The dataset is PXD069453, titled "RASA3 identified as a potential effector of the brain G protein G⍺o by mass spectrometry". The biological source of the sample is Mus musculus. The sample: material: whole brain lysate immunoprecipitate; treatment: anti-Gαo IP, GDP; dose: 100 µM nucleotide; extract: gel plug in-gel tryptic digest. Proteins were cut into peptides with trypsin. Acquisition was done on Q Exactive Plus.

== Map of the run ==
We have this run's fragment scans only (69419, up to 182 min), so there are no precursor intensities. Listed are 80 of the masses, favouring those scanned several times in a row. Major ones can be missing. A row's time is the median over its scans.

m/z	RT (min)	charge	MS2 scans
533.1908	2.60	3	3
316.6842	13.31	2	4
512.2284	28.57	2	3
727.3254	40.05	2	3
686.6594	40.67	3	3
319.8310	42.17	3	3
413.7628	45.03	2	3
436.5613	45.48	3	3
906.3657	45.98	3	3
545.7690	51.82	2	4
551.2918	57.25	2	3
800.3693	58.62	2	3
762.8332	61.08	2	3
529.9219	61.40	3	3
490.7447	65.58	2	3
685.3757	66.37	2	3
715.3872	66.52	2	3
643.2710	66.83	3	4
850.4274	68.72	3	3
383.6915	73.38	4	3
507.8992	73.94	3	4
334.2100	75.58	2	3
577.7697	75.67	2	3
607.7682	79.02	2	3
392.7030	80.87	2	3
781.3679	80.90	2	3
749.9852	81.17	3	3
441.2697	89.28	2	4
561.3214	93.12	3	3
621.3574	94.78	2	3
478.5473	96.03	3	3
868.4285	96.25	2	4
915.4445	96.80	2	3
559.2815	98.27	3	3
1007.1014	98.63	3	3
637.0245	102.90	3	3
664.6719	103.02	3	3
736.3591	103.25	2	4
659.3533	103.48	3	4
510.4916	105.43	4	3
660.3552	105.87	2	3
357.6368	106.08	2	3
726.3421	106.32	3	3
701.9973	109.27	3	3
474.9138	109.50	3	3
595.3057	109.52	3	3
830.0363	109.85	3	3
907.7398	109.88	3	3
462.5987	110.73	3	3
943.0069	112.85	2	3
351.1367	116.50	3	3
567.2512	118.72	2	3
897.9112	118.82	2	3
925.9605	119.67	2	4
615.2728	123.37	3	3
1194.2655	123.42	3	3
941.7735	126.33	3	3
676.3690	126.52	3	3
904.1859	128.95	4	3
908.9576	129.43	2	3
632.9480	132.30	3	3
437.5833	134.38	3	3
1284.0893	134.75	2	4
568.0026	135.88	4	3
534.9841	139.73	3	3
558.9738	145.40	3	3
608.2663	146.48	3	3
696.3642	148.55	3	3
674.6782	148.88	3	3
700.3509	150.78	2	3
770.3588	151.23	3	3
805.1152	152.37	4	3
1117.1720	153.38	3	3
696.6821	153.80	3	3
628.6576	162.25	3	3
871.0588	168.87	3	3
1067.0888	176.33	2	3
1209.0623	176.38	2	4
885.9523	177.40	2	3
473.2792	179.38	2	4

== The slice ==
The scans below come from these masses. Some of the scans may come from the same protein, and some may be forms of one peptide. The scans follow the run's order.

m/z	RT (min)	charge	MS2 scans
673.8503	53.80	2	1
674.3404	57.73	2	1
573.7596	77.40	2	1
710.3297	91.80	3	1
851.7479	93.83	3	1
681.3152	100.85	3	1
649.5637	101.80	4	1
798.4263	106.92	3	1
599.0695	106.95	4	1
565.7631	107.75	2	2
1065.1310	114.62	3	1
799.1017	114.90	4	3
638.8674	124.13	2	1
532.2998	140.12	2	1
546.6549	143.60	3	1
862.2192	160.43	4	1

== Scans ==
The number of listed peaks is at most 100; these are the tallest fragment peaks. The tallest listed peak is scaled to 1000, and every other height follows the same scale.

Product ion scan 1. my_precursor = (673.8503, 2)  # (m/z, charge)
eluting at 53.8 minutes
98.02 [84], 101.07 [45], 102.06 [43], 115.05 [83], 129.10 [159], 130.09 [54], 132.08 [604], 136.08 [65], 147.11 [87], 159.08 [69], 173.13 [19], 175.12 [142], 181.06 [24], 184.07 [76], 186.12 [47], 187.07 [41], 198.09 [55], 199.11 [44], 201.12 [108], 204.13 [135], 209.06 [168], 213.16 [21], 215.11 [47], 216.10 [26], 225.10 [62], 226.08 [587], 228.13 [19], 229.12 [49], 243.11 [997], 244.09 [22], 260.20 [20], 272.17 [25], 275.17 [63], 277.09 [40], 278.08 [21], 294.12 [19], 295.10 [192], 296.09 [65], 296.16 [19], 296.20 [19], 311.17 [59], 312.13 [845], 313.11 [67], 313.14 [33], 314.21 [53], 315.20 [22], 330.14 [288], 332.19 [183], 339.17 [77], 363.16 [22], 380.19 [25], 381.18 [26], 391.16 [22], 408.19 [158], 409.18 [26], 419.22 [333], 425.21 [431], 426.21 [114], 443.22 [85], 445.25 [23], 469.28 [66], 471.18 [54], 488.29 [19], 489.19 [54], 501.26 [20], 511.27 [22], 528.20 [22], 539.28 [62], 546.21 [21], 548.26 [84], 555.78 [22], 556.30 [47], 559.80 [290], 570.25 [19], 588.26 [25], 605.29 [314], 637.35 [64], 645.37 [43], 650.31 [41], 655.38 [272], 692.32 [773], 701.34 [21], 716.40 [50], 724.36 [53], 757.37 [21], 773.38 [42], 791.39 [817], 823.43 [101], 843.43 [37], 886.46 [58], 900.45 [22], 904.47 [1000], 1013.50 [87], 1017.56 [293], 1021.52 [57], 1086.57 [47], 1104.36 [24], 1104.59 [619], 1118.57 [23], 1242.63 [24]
Suggested sequence: NQSIIVSGESGAGK [99%]
Identified fragments:
101.07: imm(Q)
102.06: imm(E)
129.10: y1-H2O
130.09: y1-NH3
147.11: y1
159.08: GE-CO internal
173.13: SI-CO internal
186.12: y2-H2O
187.07: GE internal
198.09: QS-H2O internal
201.12: SI internal
204.13: y2
213.16: IV internal
215.11: a2
216.10: QS internal
225.10: b2-H2O
226.08: b2-NH3
243.11: b2
275.17: y3
296.20: SII-H2O internal
312.13: b3-H2O
313.11: b3-NH3
314.21: SII internal
330.14: b3
332.19: y4
419.22: y5
425.21: b4-H2O
443.22: b4
539.28: b5-NH3
548.26: y6
588.26: y7-NH3
605.29: y7
655.38: b6
692.32: y8
773.38: y9-H2O
791.39: y9
886.46: y10-H2O
904.47: y10
1017.56: y11
1086.57: y12-H2O
1104.59: y12

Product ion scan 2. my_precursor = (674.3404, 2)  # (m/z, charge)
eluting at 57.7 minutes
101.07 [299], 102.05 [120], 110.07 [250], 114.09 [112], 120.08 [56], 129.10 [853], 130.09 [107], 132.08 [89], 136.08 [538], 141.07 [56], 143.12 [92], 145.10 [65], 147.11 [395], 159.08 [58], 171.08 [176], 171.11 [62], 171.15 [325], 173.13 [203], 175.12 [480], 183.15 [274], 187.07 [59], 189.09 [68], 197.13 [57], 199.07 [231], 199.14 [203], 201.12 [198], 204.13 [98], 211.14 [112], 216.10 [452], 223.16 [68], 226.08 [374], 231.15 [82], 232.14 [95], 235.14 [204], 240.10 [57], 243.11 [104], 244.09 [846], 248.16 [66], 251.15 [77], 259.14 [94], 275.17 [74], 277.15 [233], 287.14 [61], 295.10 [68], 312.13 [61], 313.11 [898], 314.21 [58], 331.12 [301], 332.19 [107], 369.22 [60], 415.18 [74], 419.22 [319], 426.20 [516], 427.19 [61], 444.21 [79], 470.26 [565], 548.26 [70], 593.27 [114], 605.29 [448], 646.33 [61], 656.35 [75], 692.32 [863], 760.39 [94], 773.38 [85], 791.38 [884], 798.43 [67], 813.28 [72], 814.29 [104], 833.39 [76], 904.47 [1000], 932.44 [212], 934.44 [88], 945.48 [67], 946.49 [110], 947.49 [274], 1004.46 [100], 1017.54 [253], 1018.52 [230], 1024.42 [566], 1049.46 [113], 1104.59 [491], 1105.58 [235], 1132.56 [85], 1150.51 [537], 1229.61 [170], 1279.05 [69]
Compared with scan 1, this peptide measures about 0.98 Da heavier. Shared peaks include that scan's y3, y4, y5, y7, y8, y9, y10 and y12. Moved by the same mass: scan 1's b2 to 244.09, b3 to 331.12, b4 to 444.21.
Suggested sequence: N[+0.9840]QSIIVSGESGAGK [85%]; NQ[+0.9840]SIIVSGESGAGK [15%]
The fragments leave the site open.
Identified fragments under the best match:
101.07: imm(Q)
102.05: imm(E)
129.10: y1-H2O
130.09: y1-NH3
147.11: y1
159.08: GE-CO internal
173.13: SI-CO internal
187.07: GE internal
201.12: SI internal
204.13: y2
216.10: a2
226.08: b2-H2O
244.09: b2
275.17: y3
313.11: b3-H2O
314.21: SII internal
331.12: b3
332.19: y4
419.22: y5
426.20: b4-H2O
444.21: b4
605.29: y7
692.32: y8
773.38: y9-H2O
791.38: y9
904.47: y10
1104.59: y12

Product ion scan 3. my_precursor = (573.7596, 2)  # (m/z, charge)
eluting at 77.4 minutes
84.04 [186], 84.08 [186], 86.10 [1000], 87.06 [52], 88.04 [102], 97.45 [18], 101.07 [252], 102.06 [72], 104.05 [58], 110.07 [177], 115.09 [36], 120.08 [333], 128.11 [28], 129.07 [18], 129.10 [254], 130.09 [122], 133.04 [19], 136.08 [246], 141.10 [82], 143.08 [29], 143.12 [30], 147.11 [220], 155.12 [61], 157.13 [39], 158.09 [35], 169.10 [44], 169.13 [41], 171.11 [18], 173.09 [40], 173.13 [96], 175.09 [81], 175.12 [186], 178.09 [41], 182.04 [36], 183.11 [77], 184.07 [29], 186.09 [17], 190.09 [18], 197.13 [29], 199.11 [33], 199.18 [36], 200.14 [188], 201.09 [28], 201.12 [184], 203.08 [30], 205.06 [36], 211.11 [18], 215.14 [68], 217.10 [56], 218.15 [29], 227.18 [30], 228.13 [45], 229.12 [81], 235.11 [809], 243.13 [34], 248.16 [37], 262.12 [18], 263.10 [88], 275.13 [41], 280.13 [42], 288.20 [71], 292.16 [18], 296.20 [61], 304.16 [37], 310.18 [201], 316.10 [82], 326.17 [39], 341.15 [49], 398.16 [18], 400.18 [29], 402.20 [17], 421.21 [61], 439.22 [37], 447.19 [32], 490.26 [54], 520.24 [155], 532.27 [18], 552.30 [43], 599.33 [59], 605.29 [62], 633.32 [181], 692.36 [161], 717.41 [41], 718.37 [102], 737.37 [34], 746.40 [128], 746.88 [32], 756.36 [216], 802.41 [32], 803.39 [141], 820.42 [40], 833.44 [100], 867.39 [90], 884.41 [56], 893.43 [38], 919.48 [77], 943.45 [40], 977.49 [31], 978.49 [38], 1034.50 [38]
Suggested sequence: DFQGM[+15.9949]LEYK [99%]
Identified fragments:
84.04: imm(E-H2O)
84.08: imm(K-NH3)
86.10: imm(L/I)
88.04: a1
101.07: imm(Q)
102.06: imm(E)
104.05: imm(M)
120.08: imm(F)
129.10: y1-H2O
130.09: y1-NH3
136.08: imm(Y)
147.11: y1
158.09: QG-CO internal
186.09: QG internal
205.06: GM[+15.9949] internal
215.14: LE-CO internal
235.11: a2
243.13: LE internal
263.10: b2
292.16: y2-H2O
310.18: y2
421.21: y3-H2O
439.22: y3
447.19: GM[+15.9949]LE internal
552.30: y4
692.36: y6-CH4SO
756.36: y6
820.42: y7-CH4SO
867.39: y7-NH3
884.41: y7

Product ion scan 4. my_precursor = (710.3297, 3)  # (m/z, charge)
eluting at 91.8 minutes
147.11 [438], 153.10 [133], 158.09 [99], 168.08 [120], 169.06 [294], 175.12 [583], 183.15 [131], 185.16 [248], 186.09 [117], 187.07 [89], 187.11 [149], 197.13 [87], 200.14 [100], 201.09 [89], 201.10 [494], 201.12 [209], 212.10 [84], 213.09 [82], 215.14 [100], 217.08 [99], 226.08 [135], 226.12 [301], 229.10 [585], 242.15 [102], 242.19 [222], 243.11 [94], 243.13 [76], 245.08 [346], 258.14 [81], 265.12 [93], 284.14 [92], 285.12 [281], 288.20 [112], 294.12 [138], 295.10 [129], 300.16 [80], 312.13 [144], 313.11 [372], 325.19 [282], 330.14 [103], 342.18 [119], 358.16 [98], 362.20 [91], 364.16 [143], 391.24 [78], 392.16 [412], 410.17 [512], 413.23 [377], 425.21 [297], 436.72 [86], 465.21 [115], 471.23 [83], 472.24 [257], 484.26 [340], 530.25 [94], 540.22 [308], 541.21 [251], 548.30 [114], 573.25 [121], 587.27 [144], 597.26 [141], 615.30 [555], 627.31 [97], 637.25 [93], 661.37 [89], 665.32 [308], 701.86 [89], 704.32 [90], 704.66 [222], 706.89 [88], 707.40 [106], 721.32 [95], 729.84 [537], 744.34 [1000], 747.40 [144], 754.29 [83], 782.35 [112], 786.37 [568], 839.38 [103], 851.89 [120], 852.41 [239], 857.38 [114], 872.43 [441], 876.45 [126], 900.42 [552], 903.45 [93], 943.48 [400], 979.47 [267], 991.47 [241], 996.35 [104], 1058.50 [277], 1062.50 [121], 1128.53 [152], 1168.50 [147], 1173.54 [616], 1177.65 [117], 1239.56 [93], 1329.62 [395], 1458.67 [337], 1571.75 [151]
Suggested sequence: QGGSPMIEGVDDAKEMAHTR [99%]
Identified fragments:
158.09: a2
168.08: b2-H2O
169.06: b2-NH3
175.12: y1
186.09: b2
187.07: EG internal
200.14: AK internal
201.10: PM-CO internal
215.14: IE-CO internal
226.08: b3-NH3
229.10: PM internal
243.11: b3
243.13: IE internal
258.14: KE internal
300.16: IEG internal
312.13: b4-H2O
313.11: b4-NH3
330.14: b4
342.18: PMI internal
364.16: y6-NH3^2+
410.17: b5-NH3
413.23: y3
436.72: y7^2+
471.23: PMIE internal
472.24: y8^2+
484.26: y4
540.22: b6-H2O
541.21: b6-NH3
587.27: y10^2+
615.30: y5
627.31: PMIEGV internal
665.32: y12^2+
704.32: parent-H2O^3+
704.66: parent-NH3^3+
721.32: y13-NH3^2+
729.84: y13^2+
744.34: y6
782.35: b8-H2O
786.37: y14^2+
839.38: b9-H2O
851.89: y15^2+
857.38: b9
872.43: y7
900.42: y16^2+
943.48: y8
1058.50: y9
1168.50: b12-H2O
1173.54: y10
1329.62: y12
1458.67: y13
1571.75: y14

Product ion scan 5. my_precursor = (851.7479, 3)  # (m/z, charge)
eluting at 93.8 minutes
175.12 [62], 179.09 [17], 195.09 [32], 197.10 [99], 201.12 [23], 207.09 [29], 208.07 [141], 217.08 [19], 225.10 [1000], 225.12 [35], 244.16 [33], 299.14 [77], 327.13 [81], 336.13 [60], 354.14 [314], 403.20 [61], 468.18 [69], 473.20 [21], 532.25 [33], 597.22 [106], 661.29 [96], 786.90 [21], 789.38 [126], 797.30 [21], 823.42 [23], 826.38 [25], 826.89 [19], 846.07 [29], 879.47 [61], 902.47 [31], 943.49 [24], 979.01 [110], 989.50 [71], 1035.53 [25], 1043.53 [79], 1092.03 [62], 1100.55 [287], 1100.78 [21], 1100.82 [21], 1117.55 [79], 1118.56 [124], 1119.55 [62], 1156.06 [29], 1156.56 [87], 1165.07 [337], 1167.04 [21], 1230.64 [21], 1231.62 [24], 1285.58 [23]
Suggested sequence: SHENEAEALRGEIQSLKEENNR [99%]
Identified fragments:
175.12: y1
197.10: a2
201.12: SL internal
207.09: b2-H2O
225.10: b2
336.13: b3-H2O
354.14: b3
403.20: y3
468.18: b4
532.25: y4
597.22: b5
661.29: y5
786.90: y13^2+
789.38: y6
797.30: b7
826.38: b15^2+
846.07: parent-NH3^3+
902.47: y7
943.49: y16^2+
979.01: y17^2+
989.50: y8
1043.53: y18^2+
1092.03: y19-NH3^2+
1100.55: y19^2+
1117.55: y9
1156.06: y20-H2O^2+
1156.56: y20-NH3^2+
1165.07: y20^2+
1230.64: y10

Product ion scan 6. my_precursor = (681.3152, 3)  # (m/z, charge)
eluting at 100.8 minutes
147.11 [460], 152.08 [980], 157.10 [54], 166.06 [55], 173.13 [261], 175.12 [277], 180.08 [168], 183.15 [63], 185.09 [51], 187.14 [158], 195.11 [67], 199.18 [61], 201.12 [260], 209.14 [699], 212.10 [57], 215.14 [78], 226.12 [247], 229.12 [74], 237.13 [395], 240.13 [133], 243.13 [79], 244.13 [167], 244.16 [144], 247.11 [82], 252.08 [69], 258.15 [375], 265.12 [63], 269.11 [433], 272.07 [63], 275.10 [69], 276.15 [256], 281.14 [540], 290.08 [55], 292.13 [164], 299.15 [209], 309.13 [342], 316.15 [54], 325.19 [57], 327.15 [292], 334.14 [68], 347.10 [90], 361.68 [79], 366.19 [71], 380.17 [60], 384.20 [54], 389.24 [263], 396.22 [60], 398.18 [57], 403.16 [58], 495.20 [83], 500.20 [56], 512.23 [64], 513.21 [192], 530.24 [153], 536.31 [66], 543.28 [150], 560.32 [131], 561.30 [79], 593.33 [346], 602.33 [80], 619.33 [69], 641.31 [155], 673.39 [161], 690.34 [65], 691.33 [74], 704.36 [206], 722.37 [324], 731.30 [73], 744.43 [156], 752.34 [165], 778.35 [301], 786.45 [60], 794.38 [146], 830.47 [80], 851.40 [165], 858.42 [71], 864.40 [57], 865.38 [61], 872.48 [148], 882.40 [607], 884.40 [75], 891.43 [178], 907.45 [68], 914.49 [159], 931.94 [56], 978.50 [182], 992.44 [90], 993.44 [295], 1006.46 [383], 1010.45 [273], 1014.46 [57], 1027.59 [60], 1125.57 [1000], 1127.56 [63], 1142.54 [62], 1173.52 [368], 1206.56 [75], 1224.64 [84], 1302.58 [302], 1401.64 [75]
Suggested sequence: [+42.0106]-HFADKVEYQC[+57.0215]EGFLEK [90%]
Identified fragments:
147.11: y1
152.08: a1
180.08: b1
201.12: VE-CO internal
215.14: LE-CO internal
229.12: VE internal
243.13: LE internal
244.13: DK internal
258.15: y2-H2O
272.07: C[+57.0215]E-H2O internal
276.15: y2
290.08: C[+57.0215]E internal
292.13: YQ internal
299.15: a2
309.13: b2-H2O
327.15: b2
334.14: FAD internal
347.10: C[+57.0215]EG internal
361.68: y6^2+
380.17: b3-H2O
389.24: y3
398.18: b3
495.20: b4-H2O
513.21: b4
536.31: y4
593.33: y5
641.31: b5
704.36: y6-H2O
722.37: y6
851.40: b7-H2O
858.42: y14^2+
864.40: y7-H2O
865.38: y7-NH3
882.40: y7
931.94: y15^2+
992.44: y8-H2O
993.44: y8-NH3
1010.45: y8
1014.46: b8-H2O
1142.54: b9-H2O
1173.52: y9
1302.58: y10
1401.64: y11

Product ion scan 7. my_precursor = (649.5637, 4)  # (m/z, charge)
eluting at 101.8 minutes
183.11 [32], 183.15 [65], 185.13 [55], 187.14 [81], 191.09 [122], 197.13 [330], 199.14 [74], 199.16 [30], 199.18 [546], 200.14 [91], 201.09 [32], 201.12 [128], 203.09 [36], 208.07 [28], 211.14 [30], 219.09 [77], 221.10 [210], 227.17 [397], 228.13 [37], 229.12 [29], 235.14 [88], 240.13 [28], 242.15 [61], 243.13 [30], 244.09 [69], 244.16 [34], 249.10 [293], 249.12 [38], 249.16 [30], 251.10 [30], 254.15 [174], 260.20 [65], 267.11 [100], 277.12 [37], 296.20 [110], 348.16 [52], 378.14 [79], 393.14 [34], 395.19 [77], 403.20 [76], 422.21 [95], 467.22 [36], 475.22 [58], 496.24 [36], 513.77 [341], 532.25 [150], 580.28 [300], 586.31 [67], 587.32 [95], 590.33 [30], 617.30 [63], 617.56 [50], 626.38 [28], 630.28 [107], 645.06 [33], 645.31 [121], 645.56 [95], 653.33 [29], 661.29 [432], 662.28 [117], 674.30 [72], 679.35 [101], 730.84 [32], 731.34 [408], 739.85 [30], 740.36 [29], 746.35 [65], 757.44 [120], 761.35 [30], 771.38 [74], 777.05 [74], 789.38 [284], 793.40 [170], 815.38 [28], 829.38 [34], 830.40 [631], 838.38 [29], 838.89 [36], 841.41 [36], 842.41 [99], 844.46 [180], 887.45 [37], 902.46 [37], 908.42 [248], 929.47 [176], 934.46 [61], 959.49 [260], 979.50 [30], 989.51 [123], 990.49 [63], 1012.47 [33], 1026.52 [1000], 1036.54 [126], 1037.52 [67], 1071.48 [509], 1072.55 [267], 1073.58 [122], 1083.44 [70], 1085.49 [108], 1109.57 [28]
Suggested sequence: [+42.0106]-SHENEAEALRGEIQSLKEENNR [30%]
Identified fragments:
249.10: b2-H2O
267.11: b2
378.14: b3-H2O
395.19: y6^2+
403.20: y3
532.25: y4
586.31: y15^3+
617.30: y21^4+
645.06: parent-H2O^4+
645.31: parent-NH3^4+
645.56: parent-NH3^4+ iso1
661.29: y5
674.30: b12-H2O^2+
730.84: b13-H2O^2+
731.34: b13-NH3^2+
739.85: b13^2+
771.38: y6-H2O
777.05: y20^3+
789.38: y6
838.38: b15-H2O^2+
838.89: b15-H2O^2+ iso1
902.46: y7
989.51: y8

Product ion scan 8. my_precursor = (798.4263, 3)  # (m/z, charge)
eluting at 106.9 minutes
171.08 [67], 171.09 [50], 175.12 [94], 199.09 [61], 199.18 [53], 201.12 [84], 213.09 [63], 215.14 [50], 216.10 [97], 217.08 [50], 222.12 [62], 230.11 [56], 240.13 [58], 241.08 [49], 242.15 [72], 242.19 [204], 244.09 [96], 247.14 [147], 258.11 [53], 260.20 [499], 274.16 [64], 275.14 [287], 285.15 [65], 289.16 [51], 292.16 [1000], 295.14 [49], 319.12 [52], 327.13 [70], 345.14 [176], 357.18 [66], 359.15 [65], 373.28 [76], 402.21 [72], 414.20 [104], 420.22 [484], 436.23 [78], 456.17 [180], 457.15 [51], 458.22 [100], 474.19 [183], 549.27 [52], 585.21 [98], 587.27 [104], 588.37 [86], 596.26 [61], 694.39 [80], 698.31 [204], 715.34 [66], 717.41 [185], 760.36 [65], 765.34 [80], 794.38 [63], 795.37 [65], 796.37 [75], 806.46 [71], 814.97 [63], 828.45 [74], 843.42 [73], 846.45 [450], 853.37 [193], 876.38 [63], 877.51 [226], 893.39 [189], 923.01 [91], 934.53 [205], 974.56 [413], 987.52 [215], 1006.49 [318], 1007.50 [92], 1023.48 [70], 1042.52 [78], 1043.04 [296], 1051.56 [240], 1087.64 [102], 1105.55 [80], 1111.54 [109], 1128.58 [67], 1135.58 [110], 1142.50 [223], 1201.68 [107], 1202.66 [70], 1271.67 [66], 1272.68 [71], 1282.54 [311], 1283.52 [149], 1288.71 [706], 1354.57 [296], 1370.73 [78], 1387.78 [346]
Suggested sequence: YKQETDQLVSNLKEENTLLK [99%]
Identified fragments:
215.14: TL internal
216.10: NT internal
217.08: TD internal
230.11: QE-CO internal
242.15: QL internal
242.19: y2-H2O
244.09: DQ internal
258.11: QE internal
260.20: y2
274.16: b2-H2O
275.14: b4^2+
292.16: b2
327.13: TDQ-H2O internal
345.14: TDQ internal
357.18: DQL internal
359.15: QET internal
373.28: y3
402.21: b3-H2O
420.22: b3
458.22: TDQL internal
474.19: QETD internal
549.27: b4
588.37: y5
694.39: y12^2+
717.41: y6
765.34: b6
806.46: y14-NH3^2+
814.97: y14^2+
828.45: y7-H2O
846.45: y7
876.38: b7-NH3
893.39: b7
923.01: y16^2+
974.56: y8
987.52: y17^2+
1006.49: b8
1043.04: y18-NH3^2+
1051.56: y18^2+
1087.64: y9
1105.55: b9
1201.68: y10
1271.67: y11-NH3
1272.68: y11-NH3 iso1
1288.71: y11
1370.73: y12-NH3
1387.78: y12

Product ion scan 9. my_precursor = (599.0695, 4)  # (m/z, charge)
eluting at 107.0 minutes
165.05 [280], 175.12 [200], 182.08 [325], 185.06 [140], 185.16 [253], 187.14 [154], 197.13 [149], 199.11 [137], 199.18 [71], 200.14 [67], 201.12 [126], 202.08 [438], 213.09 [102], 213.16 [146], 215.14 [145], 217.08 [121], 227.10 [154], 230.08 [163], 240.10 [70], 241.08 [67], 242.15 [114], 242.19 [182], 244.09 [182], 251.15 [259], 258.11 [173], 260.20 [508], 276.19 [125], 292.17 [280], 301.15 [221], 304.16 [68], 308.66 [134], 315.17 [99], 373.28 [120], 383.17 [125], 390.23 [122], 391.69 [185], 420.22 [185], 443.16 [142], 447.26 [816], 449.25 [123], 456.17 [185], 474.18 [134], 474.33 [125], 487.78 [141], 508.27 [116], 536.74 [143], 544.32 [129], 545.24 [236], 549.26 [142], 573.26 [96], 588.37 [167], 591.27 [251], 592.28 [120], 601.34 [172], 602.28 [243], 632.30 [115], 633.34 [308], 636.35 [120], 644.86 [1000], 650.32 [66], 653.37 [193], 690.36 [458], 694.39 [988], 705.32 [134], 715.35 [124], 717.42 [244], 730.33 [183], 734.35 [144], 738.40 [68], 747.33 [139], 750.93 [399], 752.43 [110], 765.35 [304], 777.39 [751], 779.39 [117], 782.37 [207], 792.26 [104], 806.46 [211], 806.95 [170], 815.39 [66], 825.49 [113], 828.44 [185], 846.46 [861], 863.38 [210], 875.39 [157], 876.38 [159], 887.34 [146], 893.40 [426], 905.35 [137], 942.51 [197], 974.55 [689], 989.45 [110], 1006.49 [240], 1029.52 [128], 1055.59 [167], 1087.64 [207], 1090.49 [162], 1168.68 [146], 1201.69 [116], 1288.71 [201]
The same neutral mass as scan 8, at another charge and at about the same time. The peaks in common include that scan's y5, y6, y7, y8, y9, y10, y11 and y12^2+.
Suggested sequence: YKQETDQLVSNLKEENTLLK [99%]
Identified fragments:
185.16: LV-CO internal
187.14: y3^2+
197.13: TL-H2O internal
202.08: SN internal
213.16: LV internal
215.14: TL internal
217.08: TD internal
240.10: QE-H2O internal
242.15: QL internal
242.19: y2-H2O
244.09: DQ internal
258.11: QE internal
260.20: y2
292.17: b2
301.15: VSN internal
315.17: SNL internal
373.28: y3
383.17: b6^2+
420.22: b3
474.18: QETD internal
474.33: y4
487.78: y8^2+
544.32: y9^2+
549.26: b4
588.37: y5
601.34: y10^2+
632.30: b5-H2O
636.35: y11-NH3^2+
644.86: y11^2+
650.32: b5
694.39: y12^2+
717.42: y6
747.33: b6-H2O
750.93: y13^2+
765.35: b6
806.46: y14-NH3^2+
828.44: y7-H2O
846.46: y7
875.39: b7-H2O
876.38: b7-NH3
893.40: b7
974.55: y8
989.45: b8-NH3
1006.49: b8
1087.64: y9
1201.69: y10
1288.71: y11

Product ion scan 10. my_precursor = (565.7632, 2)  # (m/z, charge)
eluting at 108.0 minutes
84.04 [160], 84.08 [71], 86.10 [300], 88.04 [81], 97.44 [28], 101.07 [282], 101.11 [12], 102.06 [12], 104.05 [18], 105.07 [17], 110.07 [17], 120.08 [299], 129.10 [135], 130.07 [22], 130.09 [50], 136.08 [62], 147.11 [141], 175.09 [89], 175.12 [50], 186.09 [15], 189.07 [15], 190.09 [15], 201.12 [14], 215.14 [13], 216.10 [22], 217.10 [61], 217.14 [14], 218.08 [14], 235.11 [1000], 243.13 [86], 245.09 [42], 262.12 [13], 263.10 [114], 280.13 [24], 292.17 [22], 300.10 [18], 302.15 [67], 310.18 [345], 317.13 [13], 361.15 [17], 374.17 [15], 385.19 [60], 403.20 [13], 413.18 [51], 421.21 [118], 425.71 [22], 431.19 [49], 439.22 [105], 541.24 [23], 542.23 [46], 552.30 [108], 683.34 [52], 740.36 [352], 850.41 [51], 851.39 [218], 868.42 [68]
Relative to scan 3, the neutral mass is about 15.99 Da lighter. Shared peaks include scan 3's b2, y1, y2, y3 and y4. Shifted by that mass: scan 3's y6 to 740.36, y7 to 868.42.
Suggested sequence: DFQGMLEYK [99%]
Identified fragments:
84.04: imm(E-H2O)
84.08: imm(K-NH3)
86.10: imm(L/I)
88.04: a1
101.07: imm(Q)
101.11: imm(K)
102.06: imm(E)
104.05: imm(M)
120.08: imm(F)
129.10: y1-H2O
130.09: y1-NH3
136.08: imm(Y)
147.11: y1
186.09: QG internal
189.07: GM internal
215.14: LE-CO internal
235.11: a2
243.13: LE internal
245.09: b2-H2O
263.10: b2
292.17: y2-H2O
302.15: GML internal
310.18: y2
317.13: QGM internal
374.17: MLE internal
421.21: y3-H2O
425.71: y7-H2O^2+
431.19: GMLE internal
439.22: y3
552.30: y4
683.34: y5
740.36: y6
850.41: y7-H2O
851.39: y7-NH3
868.42: y7

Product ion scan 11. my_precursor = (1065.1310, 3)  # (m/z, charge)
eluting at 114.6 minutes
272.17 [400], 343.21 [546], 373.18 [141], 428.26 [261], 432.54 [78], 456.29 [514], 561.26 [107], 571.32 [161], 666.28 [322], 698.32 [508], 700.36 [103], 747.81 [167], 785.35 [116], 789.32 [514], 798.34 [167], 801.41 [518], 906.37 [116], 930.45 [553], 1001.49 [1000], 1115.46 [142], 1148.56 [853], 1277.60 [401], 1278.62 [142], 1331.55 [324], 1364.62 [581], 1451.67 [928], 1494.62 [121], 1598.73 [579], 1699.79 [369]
Suggested sequence: RTDSTHSSNESEYTFSSEFAETEDIAPR [99%]
Identified fragments:
272.17: y2
343.21: y3
373.18: b3
456.29: y4
561.26: b5
571.32: y5
666.28: b12^2+
698.32: b6
700.36: y6
747.81: b13^2+
785.35: b7
789.32: b14-H2O^2+
798.34: b14^2+
801.41: y7
906.37: b16-H2O^2+
930.45: y8
1001.49: y9
1115.46: b10
1148.56: y10
1277.60: y11
1331.55: b12
1364.62: y12
1451.67: y13
1494.62: b13
1598.73: y14
1699.79: y15

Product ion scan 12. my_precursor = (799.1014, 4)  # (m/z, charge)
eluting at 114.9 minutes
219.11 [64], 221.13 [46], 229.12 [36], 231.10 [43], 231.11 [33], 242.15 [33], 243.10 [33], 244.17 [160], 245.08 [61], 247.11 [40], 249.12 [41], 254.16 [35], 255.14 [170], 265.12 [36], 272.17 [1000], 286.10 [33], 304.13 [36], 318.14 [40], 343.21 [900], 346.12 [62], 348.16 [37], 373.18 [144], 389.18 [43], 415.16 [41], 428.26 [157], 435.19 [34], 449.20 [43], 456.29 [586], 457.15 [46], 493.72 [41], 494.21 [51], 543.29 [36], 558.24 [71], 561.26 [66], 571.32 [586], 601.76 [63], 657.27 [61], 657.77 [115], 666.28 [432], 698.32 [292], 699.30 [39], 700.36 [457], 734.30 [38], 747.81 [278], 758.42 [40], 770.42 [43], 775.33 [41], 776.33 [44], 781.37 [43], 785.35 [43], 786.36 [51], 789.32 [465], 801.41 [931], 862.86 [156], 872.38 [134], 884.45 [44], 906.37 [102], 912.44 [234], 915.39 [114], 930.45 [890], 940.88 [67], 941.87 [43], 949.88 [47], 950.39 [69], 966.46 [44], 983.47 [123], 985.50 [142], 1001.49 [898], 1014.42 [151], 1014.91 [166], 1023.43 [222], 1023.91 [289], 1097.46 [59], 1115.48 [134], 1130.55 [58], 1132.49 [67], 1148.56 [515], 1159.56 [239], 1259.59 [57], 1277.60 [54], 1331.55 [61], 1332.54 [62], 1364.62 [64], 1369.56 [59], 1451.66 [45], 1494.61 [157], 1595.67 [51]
The same neutral mass as scan 11, at another charge and at about the same time. Recurring here: that scan's y6, y7, y8, y9, y10, y11, y12 and y13.
Suggested sequence: RTDSTHSSNESEYTFSSEFAETEDIAPR [99%]
Identified fragments:
219.11: FA internal
221.13: TF-CO internal
229.12: DI internal
231.10: ET internal
231.11: TF-H2O internal
245.08: ED internal
247.11: YT-H2O internal
249.12: TF internal
254.16: y2-H2O
255.14: y2-NH3
265.12: YT internal
272.17: y2
343.21: y3
346.12: ESE internal
348.16: EFA internal
373.18: b3
435.19: SEFA internal
449.20: FAET internal
456.29: y4
493.72: b9^2+
558.24: b10^2+
561.26: b5
571.32: y5
601.76: b11^2+
657.27: b12-H2O^2+
666.28: b12^2+
698.32: b6
700.36: y6
747.81: b13^2+
785.35: b7
789.32: b14-H2O^2+
801.41: y7
862.86: b15-H2O^2+
872.38: b8
906.37: b16-H2O^2+
912.44: y8-H2O
915.39: b16^2+
930.45: y8
949.88: b17-H2O^2+
950.39: b17-NH3^2+
983.47: y9-H2O
1001.49: y9
1014.42: b18-H2O^2+
1014.91: b18-NH3^2+
1023.43: b18^2+
1097.46: b10-H2O
1115.48: b10
1130.55: y10-H2O
1132.49: b20^2+
1148.56: y10
1259.59: y11-H2O
1277.60: y11
1331.55: b12
1332.54: b12 iso1
1364.62: y12
1369.56: b24^2+
1451.66: y13
1494.61: b13
1595.67: b14

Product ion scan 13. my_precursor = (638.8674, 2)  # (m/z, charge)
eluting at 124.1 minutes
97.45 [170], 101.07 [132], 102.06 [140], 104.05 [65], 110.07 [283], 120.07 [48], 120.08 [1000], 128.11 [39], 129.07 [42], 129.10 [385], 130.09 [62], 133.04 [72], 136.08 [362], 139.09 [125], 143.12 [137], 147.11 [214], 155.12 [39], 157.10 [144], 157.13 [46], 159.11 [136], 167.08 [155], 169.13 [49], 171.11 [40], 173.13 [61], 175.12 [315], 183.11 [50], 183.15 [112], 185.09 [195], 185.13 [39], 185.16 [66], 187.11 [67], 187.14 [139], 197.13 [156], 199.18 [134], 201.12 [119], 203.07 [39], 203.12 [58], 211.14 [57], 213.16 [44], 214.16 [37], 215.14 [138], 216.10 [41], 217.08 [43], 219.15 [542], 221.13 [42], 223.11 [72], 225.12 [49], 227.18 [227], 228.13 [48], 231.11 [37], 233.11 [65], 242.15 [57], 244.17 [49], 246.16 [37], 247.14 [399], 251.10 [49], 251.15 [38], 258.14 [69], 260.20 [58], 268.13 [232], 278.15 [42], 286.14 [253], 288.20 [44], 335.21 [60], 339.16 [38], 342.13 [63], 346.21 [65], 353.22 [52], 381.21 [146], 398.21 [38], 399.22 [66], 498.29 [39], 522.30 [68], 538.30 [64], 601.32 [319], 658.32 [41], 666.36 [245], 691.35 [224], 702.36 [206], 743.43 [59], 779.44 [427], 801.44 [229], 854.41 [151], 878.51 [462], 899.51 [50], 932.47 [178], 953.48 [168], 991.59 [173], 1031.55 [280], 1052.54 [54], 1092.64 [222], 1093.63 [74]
Suggested sequence: [+42.0106]-AATIVIQSYLR [70%]
Identified fragments:
101.07: imm(Q)
136.08: imm(Y)
157.10: a2
167.08: b2-H2O
175.12: y1
185.09: b2
258.14: a3
268.13: b3-H2O
286.14: b3
288.20: y2
381.21: b4-H2O
399.22: b4
498.29: b5
538.30: y4
666.36: y5
779.44: y6
878.51: y7
991.59: y8
1092.64: y9

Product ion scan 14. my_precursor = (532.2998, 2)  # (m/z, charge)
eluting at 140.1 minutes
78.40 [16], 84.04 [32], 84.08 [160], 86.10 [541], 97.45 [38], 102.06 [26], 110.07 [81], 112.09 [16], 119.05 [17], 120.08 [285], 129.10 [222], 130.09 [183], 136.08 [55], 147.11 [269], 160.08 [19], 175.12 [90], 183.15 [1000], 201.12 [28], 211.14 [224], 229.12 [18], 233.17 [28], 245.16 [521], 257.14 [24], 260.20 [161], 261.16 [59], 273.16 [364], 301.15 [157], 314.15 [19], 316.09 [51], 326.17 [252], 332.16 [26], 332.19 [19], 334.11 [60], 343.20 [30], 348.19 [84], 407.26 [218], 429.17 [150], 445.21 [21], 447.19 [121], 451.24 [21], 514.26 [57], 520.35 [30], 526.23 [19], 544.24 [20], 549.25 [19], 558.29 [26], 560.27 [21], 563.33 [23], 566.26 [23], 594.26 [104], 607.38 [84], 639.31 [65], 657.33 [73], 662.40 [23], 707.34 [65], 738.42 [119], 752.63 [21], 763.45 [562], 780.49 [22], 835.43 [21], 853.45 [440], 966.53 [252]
Suggested sequence: PLDMSLFLK [90%]
Identified fragments:
84.08: imm(K-NH3)
86.10: imm(L/I)
120.08: imm(F)
129.10: y1-H2O
130.09: y1-NH3
147.11: y1
183.15: a2
201.12: SL internal
211.14: b2
229.12: LD internal
233.17: LF-CO internal
260.20: y2
261.16: LF internal
314.15: MSL-H2O internal
316.09: DMS-H2O internal
326.17: b3
332.16: MSL internal
334.11: DMS internal
348.19: SLF internal
407.26: y3
447.19: LDMS internal
520.35: y4
526.23: b5-H2O
544.24: b5
607.38: y5
639.31: b6-H2O
657.33: b6
738.42: y6
835.43: y7-H2O
853.45: y7
966.53: y8

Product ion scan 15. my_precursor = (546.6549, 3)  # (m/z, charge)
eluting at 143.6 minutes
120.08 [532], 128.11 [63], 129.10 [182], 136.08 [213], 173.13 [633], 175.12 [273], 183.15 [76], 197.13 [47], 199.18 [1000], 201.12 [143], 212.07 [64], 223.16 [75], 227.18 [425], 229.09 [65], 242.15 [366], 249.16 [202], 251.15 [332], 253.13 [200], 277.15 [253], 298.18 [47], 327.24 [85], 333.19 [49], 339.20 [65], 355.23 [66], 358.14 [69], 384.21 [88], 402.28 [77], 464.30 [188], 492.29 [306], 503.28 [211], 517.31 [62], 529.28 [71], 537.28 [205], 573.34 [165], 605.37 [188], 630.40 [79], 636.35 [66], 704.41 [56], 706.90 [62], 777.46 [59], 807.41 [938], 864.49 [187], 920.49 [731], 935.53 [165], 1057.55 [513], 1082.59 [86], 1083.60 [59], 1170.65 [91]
Suggested sequence: ILAGILHLGNVGFASR [99%]
Identified fragments:
120.08: imm(F)
175.12: y1
199.18: a2
223.16: LH-CO internal
227.18: b2
242.15: LAG internal
251.15: LH internal
327.24: a4
333.19: y3
355.23: b4
529.28: y10^2+
537.28: y5
636.35: y6
807.41: y8
920.49: y9
1057.55: y10
1170.65: y11

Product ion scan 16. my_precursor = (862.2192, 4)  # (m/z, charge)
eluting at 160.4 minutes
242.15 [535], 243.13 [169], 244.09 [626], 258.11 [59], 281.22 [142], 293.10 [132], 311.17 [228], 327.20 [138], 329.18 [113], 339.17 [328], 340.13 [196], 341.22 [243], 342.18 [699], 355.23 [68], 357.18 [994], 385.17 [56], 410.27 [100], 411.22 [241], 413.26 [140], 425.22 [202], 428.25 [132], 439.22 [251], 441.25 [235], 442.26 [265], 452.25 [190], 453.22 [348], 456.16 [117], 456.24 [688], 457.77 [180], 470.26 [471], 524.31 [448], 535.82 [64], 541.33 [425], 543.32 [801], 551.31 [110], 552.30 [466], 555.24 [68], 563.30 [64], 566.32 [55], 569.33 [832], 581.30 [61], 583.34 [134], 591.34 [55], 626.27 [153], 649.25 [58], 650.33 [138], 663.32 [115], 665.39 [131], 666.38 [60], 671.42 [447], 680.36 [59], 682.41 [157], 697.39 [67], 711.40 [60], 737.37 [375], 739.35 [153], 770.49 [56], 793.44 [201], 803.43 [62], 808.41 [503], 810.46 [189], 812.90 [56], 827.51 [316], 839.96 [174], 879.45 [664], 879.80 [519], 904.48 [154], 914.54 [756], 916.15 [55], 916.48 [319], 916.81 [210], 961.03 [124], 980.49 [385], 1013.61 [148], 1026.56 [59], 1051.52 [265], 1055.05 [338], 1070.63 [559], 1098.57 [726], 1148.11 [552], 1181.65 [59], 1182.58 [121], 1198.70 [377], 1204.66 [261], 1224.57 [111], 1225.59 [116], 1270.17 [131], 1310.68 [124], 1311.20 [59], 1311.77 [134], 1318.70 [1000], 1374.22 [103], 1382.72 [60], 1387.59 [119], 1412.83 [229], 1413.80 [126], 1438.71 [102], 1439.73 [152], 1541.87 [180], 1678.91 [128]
Suggested sequence: VLENILQPMIVSGMLEHETIQGVSGVKPTGLR [99%]
Identified fragments:
242.15: LQ internal
243.13: LE internal
244.09: EN internal
327.20: KPT internal
339.17: LEN-H2O internal
341.22: NIL internal
355.23: ILQ internal
357.18: LEN internal
428.25: a4
439.22: b4-NH3
441.25: PMIV internal
456.24: b4
457.77: y9^2+
470.26: LENI internal
535.82: y11^2+
541.33: a5
543.32: y5
551.31: b5-H2O
552.30: b5-NH3
569.33: b5
591.34: y12-NH3^2+
665.39: b6-NH3
671.42: y6
682.41: b6
770.49: y7
793.44: b7-NH3
803.43: y23^3+
810.46: b7
827.51: y8
839.96: y16^2+
879.45: y25^3+
904.48: y17^2+
914.54: y9
961.03: y18^2+
1013.61: y10
1026.56: y19^2+
1055.05: y20^2+
1070.63: y11
1098.57: y21^2+
1148.11: y22^2+
1181.65: y12-NH3
1198.70: y12
1204.66: y23^2+
1270.17: y24^2+
1311.77: y13
1318.70: y25^2+
1374.22: y26-NH3^2+
1382.72: y26^2+
1412.83: y14
1541.87: y15
1678.91: y16

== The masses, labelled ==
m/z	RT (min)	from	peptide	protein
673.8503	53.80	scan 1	NQSIIVSGESGAGK	Myo5a (or a close relative)
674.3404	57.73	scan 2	N[+0.9840]QSIIVSGESGAGK (site uncertain)	Myo5a (or a close relative)
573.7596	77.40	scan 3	DFQGM[+15.9949]LEYK	Myo5a
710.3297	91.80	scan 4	QGGSPMIEGVDDAKEMAHTR	Myo5a
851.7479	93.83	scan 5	SHENEAEALRGEIQSLKEENNR	Myo5a
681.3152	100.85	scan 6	[+42.0106]-HFADKVEYQC[+57.0215]EGFLEK	Myo5a
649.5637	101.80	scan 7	[+42.0106]-SHENEAEALRGEIQSLKEENNR (only a guess)	Myo5a, if the peptide is right
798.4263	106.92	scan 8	YKQETDQLVSNLKEENTLLK	Myo5a
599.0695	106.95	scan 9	YKQETDQLVSNLKEENTLLK	Myo5a
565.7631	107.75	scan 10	DFQGMLEYK	Myo5a
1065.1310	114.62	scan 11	RTDSTHSSNESEYTFSSEFAETEDIAPR	Myo5a
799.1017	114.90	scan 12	RTDSTHSSNESEYTFSSEFAETEDIAPR	Myo5a
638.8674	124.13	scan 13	[+42.0106]-AATIVIQSYLR (uncertain)	Myo5a, if the peptide is right
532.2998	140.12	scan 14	PLDMSLFLK	Myo5a
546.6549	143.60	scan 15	ILAGILHLGNVGFASR	Myo5a
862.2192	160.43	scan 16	VLENILQPMIVSGMLEHETIQGVSGVKPTGLR	Myo5a

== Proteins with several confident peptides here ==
- Scans 1, 2, 3, 4, 5, 6, 8, 9, 10, 11, 12, 14, 15 and 16: 10 peptides of Unconventional myosin-Va (Myo5a, Q99104). These scans cover residues 156-169, 290-309, 328-343, 552-567, 1016-1035, 1112-1139, 1149-1157, 1332-1353, 1470-1478 and 1614-1645 of its 1853 residues. 1 of the peptides could also come from a close relative. Scans 7 and 13 may belong here too.